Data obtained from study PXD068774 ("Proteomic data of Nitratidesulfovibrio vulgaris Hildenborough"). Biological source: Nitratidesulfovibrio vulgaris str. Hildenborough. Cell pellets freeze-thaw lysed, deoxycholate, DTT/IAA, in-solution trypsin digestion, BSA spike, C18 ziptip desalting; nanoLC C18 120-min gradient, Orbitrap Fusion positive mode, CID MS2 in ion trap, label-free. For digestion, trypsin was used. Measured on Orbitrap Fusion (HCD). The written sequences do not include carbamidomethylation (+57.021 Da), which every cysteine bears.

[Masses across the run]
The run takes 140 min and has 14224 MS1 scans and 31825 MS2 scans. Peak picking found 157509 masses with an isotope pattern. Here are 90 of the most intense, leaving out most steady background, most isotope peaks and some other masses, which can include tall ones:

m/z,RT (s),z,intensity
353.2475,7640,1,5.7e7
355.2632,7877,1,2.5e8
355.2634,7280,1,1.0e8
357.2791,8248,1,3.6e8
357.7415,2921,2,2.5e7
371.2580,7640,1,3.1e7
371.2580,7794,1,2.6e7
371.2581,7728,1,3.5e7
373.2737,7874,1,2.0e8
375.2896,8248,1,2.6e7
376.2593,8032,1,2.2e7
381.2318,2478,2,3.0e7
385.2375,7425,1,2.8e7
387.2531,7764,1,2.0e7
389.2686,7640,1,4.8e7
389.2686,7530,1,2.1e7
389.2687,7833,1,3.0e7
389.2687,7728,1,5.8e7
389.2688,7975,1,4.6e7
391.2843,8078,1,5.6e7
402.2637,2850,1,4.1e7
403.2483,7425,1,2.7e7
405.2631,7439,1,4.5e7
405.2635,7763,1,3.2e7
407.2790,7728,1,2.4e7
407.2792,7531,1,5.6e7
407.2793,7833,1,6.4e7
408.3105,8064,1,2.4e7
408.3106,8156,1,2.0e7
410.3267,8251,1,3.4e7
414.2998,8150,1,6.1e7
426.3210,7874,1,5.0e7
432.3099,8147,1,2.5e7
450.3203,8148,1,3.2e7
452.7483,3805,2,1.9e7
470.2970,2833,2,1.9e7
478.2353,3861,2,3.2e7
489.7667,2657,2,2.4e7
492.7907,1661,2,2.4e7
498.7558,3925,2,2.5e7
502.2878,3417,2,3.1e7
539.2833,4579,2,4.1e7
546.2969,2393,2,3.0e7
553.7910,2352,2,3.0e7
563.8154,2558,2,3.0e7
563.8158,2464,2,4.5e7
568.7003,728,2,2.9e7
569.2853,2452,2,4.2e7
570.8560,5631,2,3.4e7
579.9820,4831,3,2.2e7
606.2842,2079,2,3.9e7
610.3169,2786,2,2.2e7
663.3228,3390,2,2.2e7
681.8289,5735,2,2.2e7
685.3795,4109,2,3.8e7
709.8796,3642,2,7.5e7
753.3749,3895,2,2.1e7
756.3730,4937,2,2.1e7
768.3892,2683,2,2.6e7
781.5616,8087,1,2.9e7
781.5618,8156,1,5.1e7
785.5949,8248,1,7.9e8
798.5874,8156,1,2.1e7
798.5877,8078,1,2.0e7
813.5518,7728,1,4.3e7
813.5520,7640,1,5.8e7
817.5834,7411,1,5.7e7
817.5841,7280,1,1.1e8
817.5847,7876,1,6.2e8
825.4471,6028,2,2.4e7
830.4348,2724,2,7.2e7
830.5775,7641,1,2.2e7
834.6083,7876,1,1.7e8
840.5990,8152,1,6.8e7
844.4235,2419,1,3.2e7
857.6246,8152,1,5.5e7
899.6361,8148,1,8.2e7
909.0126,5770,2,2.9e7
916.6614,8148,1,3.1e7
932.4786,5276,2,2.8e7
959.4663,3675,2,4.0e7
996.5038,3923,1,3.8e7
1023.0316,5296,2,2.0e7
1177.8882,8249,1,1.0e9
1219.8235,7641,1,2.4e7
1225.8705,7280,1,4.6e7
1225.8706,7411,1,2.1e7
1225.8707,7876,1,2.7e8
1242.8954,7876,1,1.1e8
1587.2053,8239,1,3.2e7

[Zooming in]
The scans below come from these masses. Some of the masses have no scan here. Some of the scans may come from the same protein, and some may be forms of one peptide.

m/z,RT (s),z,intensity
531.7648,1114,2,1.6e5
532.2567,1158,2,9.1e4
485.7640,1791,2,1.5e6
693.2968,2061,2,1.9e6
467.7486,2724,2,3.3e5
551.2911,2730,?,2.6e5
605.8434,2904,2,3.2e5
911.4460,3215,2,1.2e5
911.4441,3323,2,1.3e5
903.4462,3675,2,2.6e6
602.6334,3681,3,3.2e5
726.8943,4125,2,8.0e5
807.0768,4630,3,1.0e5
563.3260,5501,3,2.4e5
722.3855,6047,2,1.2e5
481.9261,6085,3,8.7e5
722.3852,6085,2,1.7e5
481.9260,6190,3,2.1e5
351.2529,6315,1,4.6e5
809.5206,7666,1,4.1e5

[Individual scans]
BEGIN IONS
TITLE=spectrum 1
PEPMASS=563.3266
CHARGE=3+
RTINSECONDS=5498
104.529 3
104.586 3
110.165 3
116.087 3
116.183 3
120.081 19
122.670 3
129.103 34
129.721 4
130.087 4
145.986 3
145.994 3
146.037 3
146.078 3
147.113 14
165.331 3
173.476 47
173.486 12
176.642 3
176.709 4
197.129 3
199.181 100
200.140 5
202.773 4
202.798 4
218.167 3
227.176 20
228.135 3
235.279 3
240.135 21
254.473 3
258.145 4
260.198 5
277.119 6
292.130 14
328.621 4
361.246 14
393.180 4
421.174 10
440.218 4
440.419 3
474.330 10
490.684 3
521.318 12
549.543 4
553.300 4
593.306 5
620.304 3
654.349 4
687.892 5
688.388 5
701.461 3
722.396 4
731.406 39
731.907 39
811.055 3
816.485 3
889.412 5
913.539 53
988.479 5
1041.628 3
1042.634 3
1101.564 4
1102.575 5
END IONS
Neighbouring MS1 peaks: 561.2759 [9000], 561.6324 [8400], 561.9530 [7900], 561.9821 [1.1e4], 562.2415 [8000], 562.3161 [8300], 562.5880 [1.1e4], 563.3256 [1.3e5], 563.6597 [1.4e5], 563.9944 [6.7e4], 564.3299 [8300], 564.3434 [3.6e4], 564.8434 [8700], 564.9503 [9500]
Proposed sequence: LISGFEKPDAGVITLK
Posterior probability: 0.99
Lower-ranked matches: none
From: Spermidine/putrescine import ATP-binding protein PotA (potA, Q72FW5)
Matched peaks:
mz,ion
199.181,a2
913.539,y9
731.907,y14++ isotope
731.406,y14++
129.103,y1-H2O
240.135,internal EK-H2O
227.176,b2
120.081,imm(F)
147.113,y1
361.246,y3
292.130,internal SGF
521.318,y10++
421.174,internal SGFE
474.330,y4
277.119,internal FE
688.388,y13++ isotope
687.892,y13++
260.198,y2
130.087,y1-NH3
258.145,internal EK
553.300,internal PDAGVI
440.218,internal PDAGV
722.396,y14-H2O++
816.485,y8
1042.634,y10 isotope
701.461,y7
228.135,internal AGV
1041.628,y10

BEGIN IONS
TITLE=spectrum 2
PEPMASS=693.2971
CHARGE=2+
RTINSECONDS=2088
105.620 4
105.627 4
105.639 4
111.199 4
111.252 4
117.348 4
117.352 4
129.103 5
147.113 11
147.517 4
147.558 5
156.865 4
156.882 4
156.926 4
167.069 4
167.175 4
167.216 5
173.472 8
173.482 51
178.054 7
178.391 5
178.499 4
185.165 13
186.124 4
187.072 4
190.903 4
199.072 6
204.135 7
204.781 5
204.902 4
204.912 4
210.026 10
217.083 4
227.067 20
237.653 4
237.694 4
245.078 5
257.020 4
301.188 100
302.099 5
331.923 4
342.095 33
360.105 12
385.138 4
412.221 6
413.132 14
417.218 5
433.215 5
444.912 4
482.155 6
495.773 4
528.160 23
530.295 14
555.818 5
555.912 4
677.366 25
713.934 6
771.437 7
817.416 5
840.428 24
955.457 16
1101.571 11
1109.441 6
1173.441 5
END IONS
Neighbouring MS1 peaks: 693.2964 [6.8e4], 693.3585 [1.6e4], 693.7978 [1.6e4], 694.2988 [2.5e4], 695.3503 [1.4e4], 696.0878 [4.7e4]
Proposed sequence: EDDADYFTQPGK
Posterior probability: 0.99
Lower-ranked matches: none
From: Catalase (katA, Q72WJ8)
Matched peaks:
mz,ion
301.188,y3
342.095,b3-H2O
677.366,y6
840.428,y7
528.160,b5-H2O
227.067,b2-H2O
955.457,y8
530.295,y5
413.132,b4-H2O
360.105,b3
147.113,y1
204.135,y2
412.221,y4-NH3
302.099,internal DDA
129.103,y1-H2O
245.078,b2
187.072,internal DA
217.083,a2
186.124,y2-H2O

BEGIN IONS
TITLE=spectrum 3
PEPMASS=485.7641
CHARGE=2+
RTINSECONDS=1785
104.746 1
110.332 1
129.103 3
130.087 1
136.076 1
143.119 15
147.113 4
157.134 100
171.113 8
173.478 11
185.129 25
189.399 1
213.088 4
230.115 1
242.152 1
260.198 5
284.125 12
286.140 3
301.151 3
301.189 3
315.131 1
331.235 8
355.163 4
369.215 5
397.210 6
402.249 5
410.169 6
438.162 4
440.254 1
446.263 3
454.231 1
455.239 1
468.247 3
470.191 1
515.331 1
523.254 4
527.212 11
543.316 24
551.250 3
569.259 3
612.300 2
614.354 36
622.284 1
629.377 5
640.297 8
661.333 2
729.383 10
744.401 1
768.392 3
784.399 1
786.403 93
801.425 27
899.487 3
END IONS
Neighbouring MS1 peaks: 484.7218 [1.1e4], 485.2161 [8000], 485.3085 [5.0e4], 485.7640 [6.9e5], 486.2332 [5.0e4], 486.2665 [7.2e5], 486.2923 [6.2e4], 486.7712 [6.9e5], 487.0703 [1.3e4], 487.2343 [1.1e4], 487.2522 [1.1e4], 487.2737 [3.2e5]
Proposed sequence: ALGDAPDAIK
Posterior probability: 0.99
Lower-ranked matches: none
From: Catalase (katA, Q72WJ8)
Matched peaks:
mz,ion
157.134,a2
786.403,y8
614.354,y6
185.129,b2
543.316,y5
284.125,internal DAP
729.383,y7
331.235,y3
640.297,b7
397.210,internal PDAI
260.198,y2
147.113,y1
355.163,internal APDA
213.088,internal PD
446.263,y4
129.103,y1-H2O
899.487,y9
768.392,y8-H2O
286.140,internal LGD
612.300,a7
130.087,y1-NH3
622.284,b7-H2O
242.152,b3
Probably mixed in: AVGDNLGVAR, charge 2, m/z 486.27; its peaks: b2 171.113, y4 402.249, y5 515.331, y6 629.377, y7 744.401, y8 801.425

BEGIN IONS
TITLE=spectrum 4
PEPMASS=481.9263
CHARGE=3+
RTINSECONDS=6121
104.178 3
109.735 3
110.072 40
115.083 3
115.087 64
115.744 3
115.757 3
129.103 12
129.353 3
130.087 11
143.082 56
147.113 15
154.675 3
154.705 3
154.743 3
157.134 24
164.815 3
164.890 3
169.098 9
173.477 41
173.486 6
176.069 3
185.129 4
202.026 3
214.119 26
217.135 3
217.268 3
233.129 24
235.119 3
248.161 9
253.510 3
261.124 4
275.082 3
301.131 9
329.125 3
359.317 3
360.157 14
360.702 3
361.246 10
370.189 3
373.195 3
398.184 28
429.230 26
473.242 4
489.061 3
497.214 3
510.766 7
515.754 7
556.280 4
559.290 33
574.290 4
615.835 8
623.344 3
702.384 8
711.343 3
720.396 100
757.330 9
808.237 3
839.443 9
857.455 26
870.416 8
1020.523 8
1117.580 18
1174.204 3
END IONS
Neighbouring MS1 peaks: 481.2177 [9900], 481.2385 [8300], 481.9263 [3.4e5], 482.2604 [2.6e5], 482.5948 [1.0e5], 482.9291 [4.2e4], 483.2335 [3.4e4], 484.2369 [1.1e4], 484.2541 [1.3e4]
Proposed sequence: AAALPYHPFDLTK
Posterior probability: 0.99
Lower-ranked matches: none
From: Catalase (katA, Q72WJ8)
Matched peaks:
mz,ion
720.396,y6
115.087,a2
143.082,b2
110.072,imm(H)
559.290,y9++
398.184,internal PYH
214.119,b3
429.230,y7++
857.455,y7
233.129,internal PY-CO
157.134,internal AL-CO
1117.580,y9
147.113,y1
360.157,internal PFD
129.103,y1-H2O
130.087,y1-NH3
361.246,y3
839.443,y7-H2O
757.330,internal PYHPFD
248.161,y2
301.131,internal YH
702.384,y6-H2O
1020.523,y8
615.835,y10++
510.766,y8++
473.242,internal PFDL
185.129,internal AL
261.124,internal PY
574.290,internal PFDLT
360.702,y6++
623.344,y5
235.119,internal HP
497.214,internal HPFD

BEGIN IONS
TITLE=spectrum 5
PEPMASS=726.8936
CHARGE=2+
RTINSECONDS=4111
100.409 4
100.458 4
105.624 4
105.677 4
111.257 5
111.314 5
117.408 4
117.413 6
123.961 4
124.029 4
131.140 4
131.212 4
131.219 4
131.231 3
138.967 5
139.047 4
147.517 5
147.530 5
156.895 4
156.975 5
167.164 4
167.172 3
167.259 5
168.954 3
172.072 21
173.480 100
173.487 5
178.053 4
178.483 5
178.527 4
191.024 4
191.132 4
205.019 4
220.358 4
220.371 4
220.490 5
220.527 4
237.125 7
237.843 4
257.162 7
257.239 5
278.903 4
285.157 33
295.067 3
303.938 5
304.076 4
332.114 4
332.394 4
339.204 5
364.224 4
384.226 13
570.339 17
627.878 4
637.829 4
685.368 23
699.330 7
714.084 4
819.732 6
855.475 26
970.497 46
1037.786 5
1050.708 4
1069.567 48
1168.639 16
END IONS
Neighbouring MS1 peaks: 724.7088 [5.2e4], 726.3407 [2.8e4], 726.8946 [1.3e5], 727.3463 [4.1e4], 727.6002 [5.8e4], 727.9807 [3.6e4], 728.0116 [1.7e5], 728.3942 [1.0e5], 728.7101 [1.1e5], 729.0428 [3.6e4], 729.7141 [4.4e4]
Proposed sequence: GNIVVDGIDINAPR
Posterior probability: 0.99
Lower-ranked matches: none
From: Amino acid ABC transporter, ATP-binding protein (DVU_0753, Q72E26)
Matched peaks:
mz,ion
1069.567,y10
970.497,y9
285.157,b3
855.475,y8
685.368,y6
172.072,b2
570.339,y5
1168.639,y11
384.226,b4
257.162,a3

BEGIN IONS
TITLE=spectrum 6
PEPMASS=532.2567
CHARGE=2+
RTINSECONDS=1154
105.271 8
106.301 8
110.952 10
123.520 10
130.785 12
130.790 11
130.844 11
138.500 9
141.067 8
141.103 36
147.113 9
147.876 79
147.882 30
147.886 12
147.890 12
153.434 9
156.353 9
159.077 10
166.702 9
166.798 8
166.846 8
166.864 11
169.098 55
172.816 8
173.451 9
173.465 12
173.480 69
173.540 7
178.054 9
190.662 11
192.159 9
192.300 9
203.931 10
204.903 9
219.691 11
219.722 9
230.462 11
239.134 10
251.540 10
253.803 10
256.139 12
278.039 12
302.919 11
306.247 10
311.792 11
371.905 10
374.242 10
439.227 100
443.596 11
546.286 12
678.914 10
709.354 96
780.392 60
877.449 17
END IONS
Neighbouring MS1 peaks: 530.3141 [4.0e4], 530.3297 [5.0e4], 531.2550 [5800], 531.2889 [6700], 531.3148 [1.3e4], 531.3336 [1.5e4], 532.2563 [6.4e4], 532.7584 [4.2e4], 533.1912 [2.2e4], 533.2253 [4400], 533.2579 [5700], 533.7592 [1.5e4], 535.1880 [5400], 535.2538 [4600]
Proposed sequence: ADPAYGN(deam)GVAK
Posterior probability: 0.95
Lower-ranked matches: none
From: Catalase (katA, Q72WJ8)
Matched peaks:
mz,ion
439.227,y9++
709.354,y7
780.392,y8
877.449,y9
546.286,y6
159.077,a2
374.242,y4
147.113,y1

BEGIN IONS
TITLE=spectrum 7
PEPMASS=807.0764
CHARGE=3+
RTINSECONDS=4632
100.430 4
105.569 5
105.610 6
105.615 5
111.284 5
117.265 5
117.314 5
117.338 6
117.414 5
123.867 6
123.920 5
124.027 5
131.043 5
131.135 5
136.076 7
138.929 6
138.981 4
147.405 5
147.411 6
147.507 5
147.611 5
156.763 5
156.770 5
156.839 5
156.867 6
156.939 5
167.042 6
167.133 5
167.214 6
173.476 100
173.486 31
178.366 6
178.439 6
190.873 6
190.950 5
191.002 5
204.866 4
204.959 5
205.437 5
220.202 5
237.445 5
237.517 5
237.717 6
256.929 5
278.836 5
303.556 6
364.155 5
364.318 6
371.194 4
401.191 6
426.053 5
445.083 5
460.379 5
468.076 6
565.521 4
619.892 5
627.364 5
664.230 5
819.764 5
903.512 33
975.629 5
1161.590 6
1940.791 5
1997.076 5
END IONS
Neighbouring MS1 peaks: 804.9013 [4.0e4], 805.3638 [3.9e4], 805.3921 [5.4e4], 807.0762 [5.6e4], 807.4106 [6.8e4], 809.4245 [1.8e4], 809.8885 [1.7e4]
Proposed sequence: IEQIGSPQEIYEEPANLYVAR
Posterior probability: 0.60
Lower-ranked matches: none
From: Spermidine/putrescine import ATP-binding protein PotA (potA, Q72FW5), if the peptide is right
Matched peaks:
mz,ion
903.512,y8
136.076,imm(Y)
1161.590,y10
371.194,b3

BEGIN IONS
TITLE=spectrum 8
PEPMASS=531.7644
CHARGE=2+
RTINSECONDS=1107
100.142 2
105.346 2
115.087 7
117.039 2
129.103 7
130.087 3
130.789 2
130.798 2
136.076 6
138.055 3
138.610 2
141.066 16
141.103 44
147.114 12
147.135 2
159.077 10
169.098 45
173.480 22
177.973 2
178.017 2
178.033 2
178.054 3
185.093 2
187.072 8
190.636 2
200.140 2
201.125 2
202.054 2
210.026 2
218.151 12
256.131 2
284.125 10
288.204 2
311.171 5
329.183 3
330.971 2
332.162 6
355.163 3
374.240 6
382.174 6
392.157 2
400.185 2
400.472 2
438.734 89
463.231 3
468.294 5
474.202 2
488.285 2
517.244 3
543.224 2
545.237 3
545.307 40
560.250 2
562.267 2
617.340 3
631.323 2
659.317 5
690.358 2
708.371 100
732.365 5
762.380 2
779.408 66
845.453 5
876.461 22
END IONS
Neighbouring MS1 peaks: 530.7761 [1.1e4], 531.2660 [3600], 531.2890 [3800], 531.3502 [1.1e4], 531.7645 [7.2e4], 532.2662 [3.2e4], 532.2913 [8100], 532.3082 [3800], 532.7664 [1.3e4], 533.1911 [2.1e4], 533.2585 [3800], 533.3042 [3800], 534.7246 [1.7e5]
Compared with scan 6, the neutral mass is about 0.98 Da lighter. Recurring here: scan 6's y1 and y4. Moved by the same mass, divided by the ion's charge: scan 6's y6 to 545.307, y7 to 708.371, y8 to 779.408, y9 to 876.461, y9++ to 438.734.
Proposed sequence: ADPAYGNGVAK
Posterior probability: 0.99
Lower-ranked matches: none
From: Catalase (katA, Q72WJ8)
Matched peaks:
mz,ion
708.371,y7
438.734,y9++
779.408,y8
169.098,internal PA
141.103,internal PA-CO
545.307,y6
876.461,y9
147.114,y1
218.151,y2
159.077,a2
284.125,b3
187.072,b2
129.103,y1-H2O
332.162,internal PAY
136.076,imm(Y)
374.240,y4
355.163,b4
130.087,y1-NH3
488.285,y5
200.140,y2-H2O
560.250,internal PAYGNG
256.131,a3
201.125,y2-NH3
762.380,y8-NH3
392.157,internal YGNG

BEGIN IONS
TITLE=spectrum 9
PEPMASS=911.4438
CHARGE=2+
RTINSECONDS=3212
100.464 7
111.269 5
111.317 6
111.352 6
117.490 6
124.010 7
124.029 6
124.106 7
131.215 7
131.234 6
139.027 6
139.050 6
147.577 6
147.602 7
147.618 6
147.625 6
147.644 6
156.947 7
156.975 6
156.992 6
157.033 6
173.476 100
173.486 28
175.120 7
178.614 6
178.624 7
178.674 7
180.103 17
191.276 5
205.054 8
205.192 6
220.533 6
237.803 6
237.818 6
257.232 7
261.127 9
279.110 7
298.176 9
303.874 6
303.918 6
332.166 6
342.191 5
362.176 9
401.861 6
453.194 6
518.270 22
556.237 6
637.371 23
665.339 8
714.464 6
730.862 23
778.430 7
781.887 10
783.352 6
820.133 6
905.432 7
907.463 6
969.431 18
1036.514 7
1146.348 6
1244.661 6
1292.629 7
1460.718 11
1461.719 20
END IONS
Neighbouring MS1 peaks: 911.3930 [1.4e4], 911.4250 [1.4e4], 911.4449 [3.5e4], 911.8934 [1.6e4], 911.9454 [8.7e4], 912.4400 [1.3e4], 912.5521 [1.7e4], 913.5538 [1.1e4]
Proposed sequence: LM(ox)TPAQQEELFGNTAR
Posterior probability: 0.99
Lower-ranked matches: none
From: Catalase (katA, Q72WJ8)
Matched peaks:
mz,ion
730.862,y13++
518.270,y5
1460.718,y13
298.176,b3-CH4SO
362.176,b3
261.127,b2
665.339,y6
175.120,y1
1036.514,y9
778.430,y7
1292.629,y11
907.463,y8

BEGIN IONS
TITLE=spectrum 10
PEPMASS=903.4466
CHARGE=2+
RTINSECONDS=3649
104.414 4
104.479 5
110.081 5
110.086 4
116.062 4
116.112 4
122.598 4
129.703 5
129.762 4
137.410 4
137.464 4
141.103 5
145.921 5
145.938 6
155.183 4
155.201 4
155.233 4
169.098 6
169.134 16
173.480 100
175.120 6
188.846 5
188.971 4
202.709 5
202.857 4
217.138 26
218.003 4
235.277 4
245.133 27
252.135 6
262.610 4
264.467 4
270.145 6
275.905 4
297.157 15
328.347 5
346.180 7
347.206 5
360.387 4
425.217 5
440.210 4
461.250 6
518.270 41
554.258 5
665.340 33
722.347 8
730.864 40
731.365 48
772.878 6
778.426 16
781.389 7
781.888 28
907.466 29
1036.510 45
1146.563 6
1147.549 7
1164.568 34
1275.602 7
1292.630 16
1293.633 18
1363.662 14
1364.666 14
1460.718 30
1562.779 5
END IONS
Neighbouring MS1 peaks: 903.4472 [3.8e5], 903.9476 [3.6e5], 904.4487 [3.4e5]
Relative to scan 9, this peptide measures about 15.99 Da lighter. Shared peaks include scan 9's y5, y6, y7, y8, y9, y11, y13 and y13++. Moved by the same mass: that scan's b2 to 245.133, b3 to 346.180.
Proposed sequence: LMTPAQQEELFGNTAR
Posterior probability: 0.99
Lower-ranked matches: none
From: Catalase (katA, Q72WJ8)
Matched peaks:
mz,ion
731.365,y13++ isotope
1036.510,y9
518.270,y5
730.864,y13++
1164.568,y10
665.340,y6
1460.718,y13
907.466,y8
245.133,b2
217.138,a2
1293.633,y11 isotope
778.426,y7
1292.630,y11
297.157,internal PAQ
1364.666,y12 isotope
1363.662,y12
722.347,y13-NH3++
1147.549,y10-NH3
1275.602,y11-NH3
781.389,y14++
346.180,b3
175.120,y1
169.098,internal PA
772.878,y14-NH3++
252.135,internal TPA-H2O
270.145,internal TPA
1146.563,y10-H2O
461.250,y4
347.206,y3
425.217,internal PAQQ
554.258,internal PAQQE
141.103,internal PA-CO

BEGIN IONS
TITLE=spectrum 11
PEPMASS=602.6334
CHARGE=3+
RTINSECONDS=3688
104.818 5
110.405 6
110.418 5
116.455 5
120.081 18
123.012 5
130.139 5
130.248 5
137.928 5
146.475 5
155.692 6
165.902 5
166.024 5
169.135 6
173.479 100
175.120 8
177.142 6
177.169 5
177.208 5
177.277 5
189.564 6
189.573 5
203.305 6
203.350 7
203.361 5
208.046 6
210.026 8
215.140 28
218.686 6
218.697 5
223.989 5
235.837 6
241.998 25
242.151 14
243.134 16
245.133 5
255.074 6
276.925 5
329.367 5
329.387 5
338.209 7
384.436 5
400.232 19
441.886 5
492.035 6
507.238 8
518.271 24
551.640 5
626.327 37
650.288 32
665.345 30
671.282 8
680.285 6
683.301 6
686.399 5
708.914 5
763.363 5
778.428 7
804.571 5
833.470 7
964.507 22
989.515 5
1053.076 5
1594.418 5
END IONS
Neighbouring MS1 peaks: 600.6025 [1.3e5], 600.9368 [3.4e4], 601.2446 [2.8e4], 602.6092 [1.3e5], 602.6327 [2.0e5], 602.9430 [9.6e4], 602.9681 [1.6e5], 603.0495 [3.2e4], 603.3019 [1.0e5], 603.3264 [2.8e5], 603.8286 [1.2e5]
Same neutral mass as scan 10, in a different charge state. Recurring here: that scan's b2, y1, y5, y6 and y7.
Proposed sequence: LMTPAQQEELFGNTAR
Posterior probability: 0.90
Lower-ranked matches: none
From: Catalase (katA, Q72WJ8)
Matched peaks:
mz,ion
665.345,y6
518.271,y5
120.081,imm(F)
175.120,y1
778.428,y7
245.133,b2

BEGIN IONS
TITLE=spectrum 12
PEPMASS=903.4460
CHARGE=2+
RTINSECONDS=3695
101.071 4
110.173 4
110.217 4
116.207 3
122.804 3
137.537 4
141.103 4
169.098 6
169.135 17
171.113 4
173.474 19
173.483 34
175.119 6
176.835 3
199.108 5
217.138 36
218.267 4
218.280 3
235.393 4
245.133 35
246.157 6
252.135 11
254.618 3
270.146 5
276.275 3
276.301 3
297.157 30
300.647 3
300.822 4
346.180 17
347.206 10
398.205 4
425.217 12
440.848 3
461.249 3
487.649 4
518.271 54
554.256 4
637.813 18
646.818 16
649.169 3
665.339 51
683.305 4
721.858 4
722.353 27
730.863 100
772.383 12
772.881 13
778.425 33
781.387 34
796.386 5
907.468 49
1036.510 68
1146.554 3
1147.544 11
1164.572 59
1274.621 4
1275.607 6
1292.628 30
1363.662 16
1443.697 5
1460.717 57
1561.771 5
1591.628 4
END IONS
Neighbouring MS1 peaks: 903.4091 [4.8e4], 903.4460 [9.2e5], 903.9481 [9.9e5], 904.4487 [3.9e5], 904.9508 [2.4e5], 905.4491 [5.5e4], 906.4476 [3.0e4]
Same neutral mass as scan 11, in a different charge state and at about the same time. Recurring here: that scan's b2, y1, y5, y6 and y7.
Proposed sequence: LMTPAQQEELFGNTAR
Posterior probability: 0.99
Lower-ranked matches: none
From: Catalase (katA, Q72WJ8)
Matched peaks:
mz,ion
730.863,y13++
1036.510,y9
1164.572,y10
1460.717,y13
518.271,y5
665.339,y6
907.468,y8
217.138,a2
245.133,b2
781.387,y14++
778.425,y7
1292.628,y11
297.157,internal PAQ
722.353,y13-NH3++
637.813,y11-H2O++
346.180,b3
646.818,y11++
1363.662,y12
772.881,y14-NH3++
772.383,y14-H2O++
425.217,internal PAQQ
1147.544,y10-NH3
252.135,internal TPA-H2O
347.206,y3
246.157,y2
1275.607,y11-NH3
175.119,y1
169.098,internal PA
1561.771,y14
270.146,internal TPA
199.108,internal TP
1443.697,y13-NH3
683.305,internal PAQQEE
101.071,imm(Q)
1274.621,y11-H2O
721.858,y13-H2O++
398.205,internal TPAQ
141.103,internal PA-CO
171.113,internal TP-CO
554.256,internal PAQQE
1146.554,y10-H2O
461.249,y4

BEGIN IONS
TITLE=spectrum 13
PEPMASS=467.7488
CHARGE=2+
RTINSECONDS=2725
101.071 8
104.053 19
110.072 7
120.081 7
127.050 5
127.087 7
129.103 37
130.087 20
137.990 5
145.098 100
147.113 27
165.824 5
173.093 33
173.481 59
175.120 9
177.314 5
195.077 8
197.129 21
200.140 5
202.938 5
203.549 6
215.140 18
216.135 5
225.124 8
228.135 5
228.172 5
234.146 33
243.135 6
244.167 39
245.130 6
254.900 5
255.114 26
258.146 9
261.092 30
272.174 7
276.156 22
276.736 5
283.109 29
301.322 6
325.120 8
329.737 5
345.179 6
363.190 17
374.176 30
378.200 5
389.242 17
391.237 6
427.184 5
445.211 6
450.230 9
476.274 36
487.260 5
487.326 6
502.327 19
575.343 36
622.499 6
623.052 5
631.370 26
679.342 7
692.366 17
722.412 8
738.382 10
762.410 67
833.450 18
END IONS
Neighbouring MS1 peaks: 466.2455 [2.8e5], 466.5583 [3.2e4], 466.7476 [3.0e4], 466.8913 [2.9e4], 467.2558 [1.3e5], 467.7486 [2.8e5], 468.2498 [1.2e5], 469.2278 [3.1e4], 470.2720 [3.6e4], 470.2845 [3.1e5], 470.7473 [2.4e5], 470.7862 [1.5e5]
Proposed sequence: TAMELLEK
Posterior probability: 0.99
Lower-ranked matches: none
From: Amino acid ABC transporter, ATP-binding protein (DVU_0753, Q72E26)
Matched peaks:
mz,ion
145.098,a2
762.410,y6
129.103,y1-H2O
173.093,b2
374.176,internal MEL
147.113,y1
631.370,y5
276.156,y2
130.087,y1-NH3
104.053,imm(M)
502.327,y4
833.450,y7
389.242,y3
258.146,y2-H2O
445.211,internal AMEL
487.260,internal MELL
Probably mixed in: NPFVLESK, charge 2, m/z 467.26; its peaks: y2 234.146, y3 363.190, y4 476.274, y5 575.343, y6 722.412

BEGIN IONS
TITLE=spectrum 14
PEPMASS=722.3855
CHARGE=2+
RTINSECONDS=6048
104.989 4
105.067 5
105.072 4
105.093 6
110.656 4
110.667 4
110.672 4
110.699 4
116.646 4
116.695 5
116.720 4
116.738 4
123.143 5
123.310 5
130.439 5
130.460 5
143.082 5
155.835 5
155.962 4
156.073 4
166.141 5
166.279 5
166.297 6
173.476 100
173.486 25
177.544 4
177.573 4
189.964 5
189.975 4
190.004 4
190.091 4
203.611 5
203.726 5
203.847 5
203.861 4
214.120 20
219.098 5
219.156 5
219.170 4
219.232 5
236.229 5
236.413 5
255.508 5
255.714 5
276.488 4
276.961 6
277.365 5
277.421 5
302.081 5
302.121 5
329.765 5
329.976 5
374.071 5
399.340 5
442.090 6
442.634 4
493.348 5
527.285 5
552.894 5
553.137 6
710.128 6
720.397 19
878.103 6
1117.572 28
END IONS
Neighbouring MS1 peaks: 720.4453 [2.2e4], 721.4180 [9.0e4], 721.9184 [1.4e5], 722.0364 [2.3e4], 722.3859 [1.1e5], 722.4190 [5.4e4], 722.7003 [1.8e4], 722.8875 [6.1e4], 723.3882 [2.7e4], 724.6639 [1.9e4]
Same neutral mass as scan 4, at another charge. Recurring here: scan 4's b2, b3, y6 and y9.
Proposed sequence: AAALPYHPFDLTK
Posterior probability: 0.90
Lower-ranked matches: none
From: Catalase (katA, Q72WJ8)
Matched peaks:
mz,ion
1117.572,y9
214.120,b3
720.397,y6
143.082,b2

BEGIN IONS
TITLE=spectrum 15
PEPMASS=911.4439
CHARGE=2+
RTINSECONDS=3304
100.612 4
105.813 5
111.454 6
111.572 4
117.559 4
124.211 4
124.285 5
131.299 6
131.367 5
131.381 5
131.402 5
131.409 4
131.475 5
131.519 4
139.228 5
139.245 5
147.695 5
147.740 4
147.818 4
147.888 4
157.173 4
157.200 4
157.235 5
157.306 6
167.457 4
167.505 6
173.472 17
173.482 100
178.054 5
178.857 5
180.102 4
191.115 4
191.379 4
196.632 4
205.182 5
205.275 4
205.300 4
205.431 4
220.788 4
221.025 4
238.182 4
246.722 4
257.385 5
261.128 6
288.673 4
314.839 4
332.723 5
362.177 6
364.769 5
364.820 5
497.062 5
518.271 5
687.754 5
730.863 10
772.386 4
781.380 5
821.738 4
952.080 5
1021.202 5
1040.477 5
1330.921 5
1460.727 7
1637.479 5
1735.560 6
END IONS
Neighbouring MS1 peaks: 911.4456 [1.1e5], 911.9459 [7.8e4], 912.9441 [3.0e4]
The same precursor as scan 9, but 2 min later. The peaks in common include scan 9's b2, b3, y5, y13 and y13++.
Proposed sequence: LM(ox)TPAQQEELFGNTAR
Posterior probability: 0.60
Lower-ranked matches: none
From: Catalase (katA, Q72WJ8), if the peptide is right
Matched peaks:
mz,ion
730.863,y13++
1460.727,y13
362.177,b3
261.128,b2
781.380,y14++
518.271,y5
772.386,y14-H2O++

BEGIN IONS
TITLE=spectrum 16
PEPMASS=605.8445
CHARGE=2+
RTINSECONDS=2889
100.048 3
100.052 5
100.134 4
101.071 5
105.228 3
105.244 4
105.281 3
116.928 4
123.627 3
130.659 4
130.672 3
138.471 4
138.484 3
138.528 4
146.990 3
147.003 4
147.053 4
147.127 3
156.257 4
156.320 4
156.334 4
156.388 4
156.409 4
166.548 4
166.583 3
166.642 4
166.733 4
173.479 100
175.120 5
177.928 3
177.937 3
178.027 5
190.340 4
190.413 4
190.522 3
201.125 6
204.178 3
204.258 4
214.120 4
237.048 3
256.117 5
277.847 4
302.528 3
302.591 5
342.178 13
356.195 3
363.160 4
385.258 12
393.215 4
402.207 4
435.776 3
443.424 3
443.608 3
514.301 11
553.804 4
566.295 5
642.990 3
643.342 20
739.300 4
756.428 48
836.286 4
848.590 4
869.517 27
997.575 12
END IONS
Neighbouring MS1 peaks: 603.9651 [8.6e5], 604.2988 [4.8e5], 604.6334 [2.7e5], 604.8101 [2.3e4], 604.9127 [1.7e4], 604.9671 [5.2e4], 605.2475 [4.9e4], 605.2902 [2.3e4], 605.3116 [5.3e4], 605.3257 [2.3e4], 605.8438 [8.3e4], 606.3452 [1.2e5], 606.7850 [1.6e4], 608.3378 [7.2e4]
Proposed sequence: VNQILEEPIR
Posterior probability: 0.99
Lower-ranked matches: none
From: Oligopeptide/dipeptide ABC transporter, ATP-binding protein (DVU_0165, Q72FP8)
Matched peaks:
mz,ion
756.428,y6
869.517,y7
643.342,y5
342.178,b3
385.258,y3
997.575,y8
514.301,y4
175.120,y1
101.071,imm(Q)
214.120,b2
356.195,internal NQI

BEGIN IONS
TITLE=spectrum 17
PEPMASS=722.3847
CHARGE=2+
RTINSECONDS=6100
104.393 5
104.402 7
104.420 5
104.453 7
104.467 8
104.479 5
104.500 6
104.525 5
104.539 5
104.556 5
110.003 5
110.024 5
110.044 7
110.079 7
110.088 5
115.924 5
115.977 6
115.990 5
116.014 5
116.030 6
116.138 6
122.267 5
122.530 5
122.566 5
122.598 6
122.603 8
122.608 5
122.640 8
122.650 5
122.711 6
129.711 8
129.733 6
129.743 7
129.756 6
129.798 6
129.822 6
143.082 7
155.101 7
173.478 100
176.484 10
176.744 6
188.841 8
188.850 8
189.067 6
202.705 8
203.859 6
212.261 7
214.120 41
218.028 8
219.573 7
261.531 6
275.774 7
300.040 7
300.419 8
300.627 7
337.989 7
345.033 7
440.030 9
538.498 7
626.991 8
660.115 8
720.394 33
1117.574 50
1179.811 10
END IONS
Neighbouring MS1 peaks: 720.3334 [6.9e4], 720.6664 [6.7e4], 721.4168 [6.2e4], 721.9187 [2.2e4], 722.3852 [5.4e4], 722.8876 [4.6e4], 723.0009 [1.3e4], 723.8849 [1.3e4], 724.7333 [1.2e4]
Same precursor as scan 14. The peaks in common include scan 14's b2, b3, y6 and y9.
Proposed sequence: AAALPYHPFDLTK
Posterior probability: 0.90
Lower-ranked matches: none
From: Catalase (katA, Q72WJ8)
Matched peaks:
mz,ion
1117.574,y9
214.120,b3
720.394,y6
143.082,b2

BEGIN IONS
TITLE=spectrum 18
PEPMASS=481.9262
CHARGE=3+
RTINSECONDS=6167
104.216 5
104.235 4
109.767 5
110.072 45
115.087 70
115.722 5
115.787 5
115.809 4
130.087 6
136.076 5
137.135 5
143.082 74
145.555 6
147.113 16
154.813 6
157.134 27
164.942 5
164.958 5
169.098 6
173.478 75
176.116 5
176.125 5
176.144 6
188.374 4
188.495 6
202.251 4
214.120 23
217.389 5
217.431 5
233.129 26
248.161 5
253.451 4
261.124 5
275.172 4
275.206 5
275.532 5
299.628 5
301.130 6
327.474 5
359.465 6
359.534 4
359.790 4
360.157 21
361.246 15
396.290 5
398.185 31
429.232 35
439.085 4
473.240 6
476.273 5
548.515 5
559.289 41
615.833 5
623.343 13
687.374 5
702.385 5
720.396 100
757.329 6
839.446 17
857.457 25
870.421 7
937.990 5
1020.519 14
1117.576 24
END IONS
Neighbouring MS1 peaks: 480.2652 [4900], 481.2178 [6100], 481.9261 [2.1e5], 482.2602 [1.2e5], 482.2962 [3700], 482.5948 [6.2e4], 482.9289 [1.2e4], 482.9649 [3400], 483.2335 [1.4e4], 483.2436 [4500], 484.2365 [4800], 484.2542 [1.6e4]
Same precursor as scan 4. The peaks in common include scan 4's y5, y6, y7, y7++, y8, y9, y9++ and y10++.
Proposed sequence: AAALPYHPFDLTK
Posterior probability: 0.99
Lower-ranked matches: none
From: Catalase (katA, Q72WJ8)
Matched peaks:
mz,ion
720.396,y6
143.082,b2
115.087,a2
110.072,imm(H)
559.289,y9++
429.232,y7++
398.185,internal PYH
233.129,internal PY-CO
857.457,y7
1117.576,y9
214.120,b3
360.157,internal PFD
839.446,y7-H2O
147.113,y1
361.246,y3
1020.519,y8
623.343,y5
130.087,y1-NH3
473.240,internal PFDL
301.130,internal YH
757.329,internal PYHPFD
248.161,y2
615.833,y10++
476.273,y4
702.385,y6-H2O
261.124,internal PY
136.076,imm(Y)

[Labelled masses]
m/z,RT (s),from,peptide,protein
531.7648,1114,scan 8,ADPAYGNGVAK,katA
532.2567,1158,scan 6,ADPAYGN(deam)GVAK,katA
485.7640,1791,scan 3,ALGDAPDAIK,katA
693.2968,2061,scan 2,EDDADYFTQPGK,katA
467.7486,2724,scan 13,TAMELLEK,"Amino acid ABC transporter, ATP-binding protein (Q72E26)"
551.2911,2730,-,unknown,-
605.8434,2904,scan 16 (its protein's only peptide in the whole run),VNQILEEPIR,"Oligopeptide/dipeptide ABC transporter, ATP-binding protein (Q72FP8) (rests on one peptide)"
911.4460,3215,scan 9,LM(ox)TPAQQEELFGNTAR,katA
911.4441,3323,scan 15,LM(ox)TPAQQEELFGNTAR (uncertain),"katA, if the peptide is right"
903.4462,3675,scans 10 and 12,LMTPAQQEELFGNTAR,katA
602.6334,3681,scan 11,LMTPAQQEELFGNTAR,katA
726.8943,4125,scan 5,GNIVVDGIDINAPR,"Amino acid ABC transporter, ATP-binding protein (Q72E26)"
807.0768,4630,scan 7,IEQIGSPQEIYEEPANLYVAR (uncertain),"potA, if the peptide is right"
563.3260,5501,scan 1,LISGFEKPDAGVITLK,potA
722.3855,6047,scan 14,AAALPYHPFDLTK,katA
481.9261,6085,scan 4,AAALPYHPFDLTK,katA
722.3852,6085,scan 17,AAALPYHPFDLTK,katA
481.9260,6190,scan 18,AAALPYHPFDLTK,katA
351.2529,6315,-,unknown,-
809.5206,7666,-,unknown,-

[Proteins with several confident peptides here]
- Scans 2, 3, 4, 6, 8, 9, 10, 11, 12, 14, 17 and 18: 5 peptides of Catalase (katA, Q72WJ8). These scans cover residues 268-280, 414-425, 429-454 and 464-474 of its 485 residues. Scan 15 may belong here too.
- Scans 5 and 13: 2 peptides of Amino acid ABC transporter, ATP-binding protein (DVU_0753, Q72E26). These scans cover residues 57-70 and 117-124 of its 243 residues.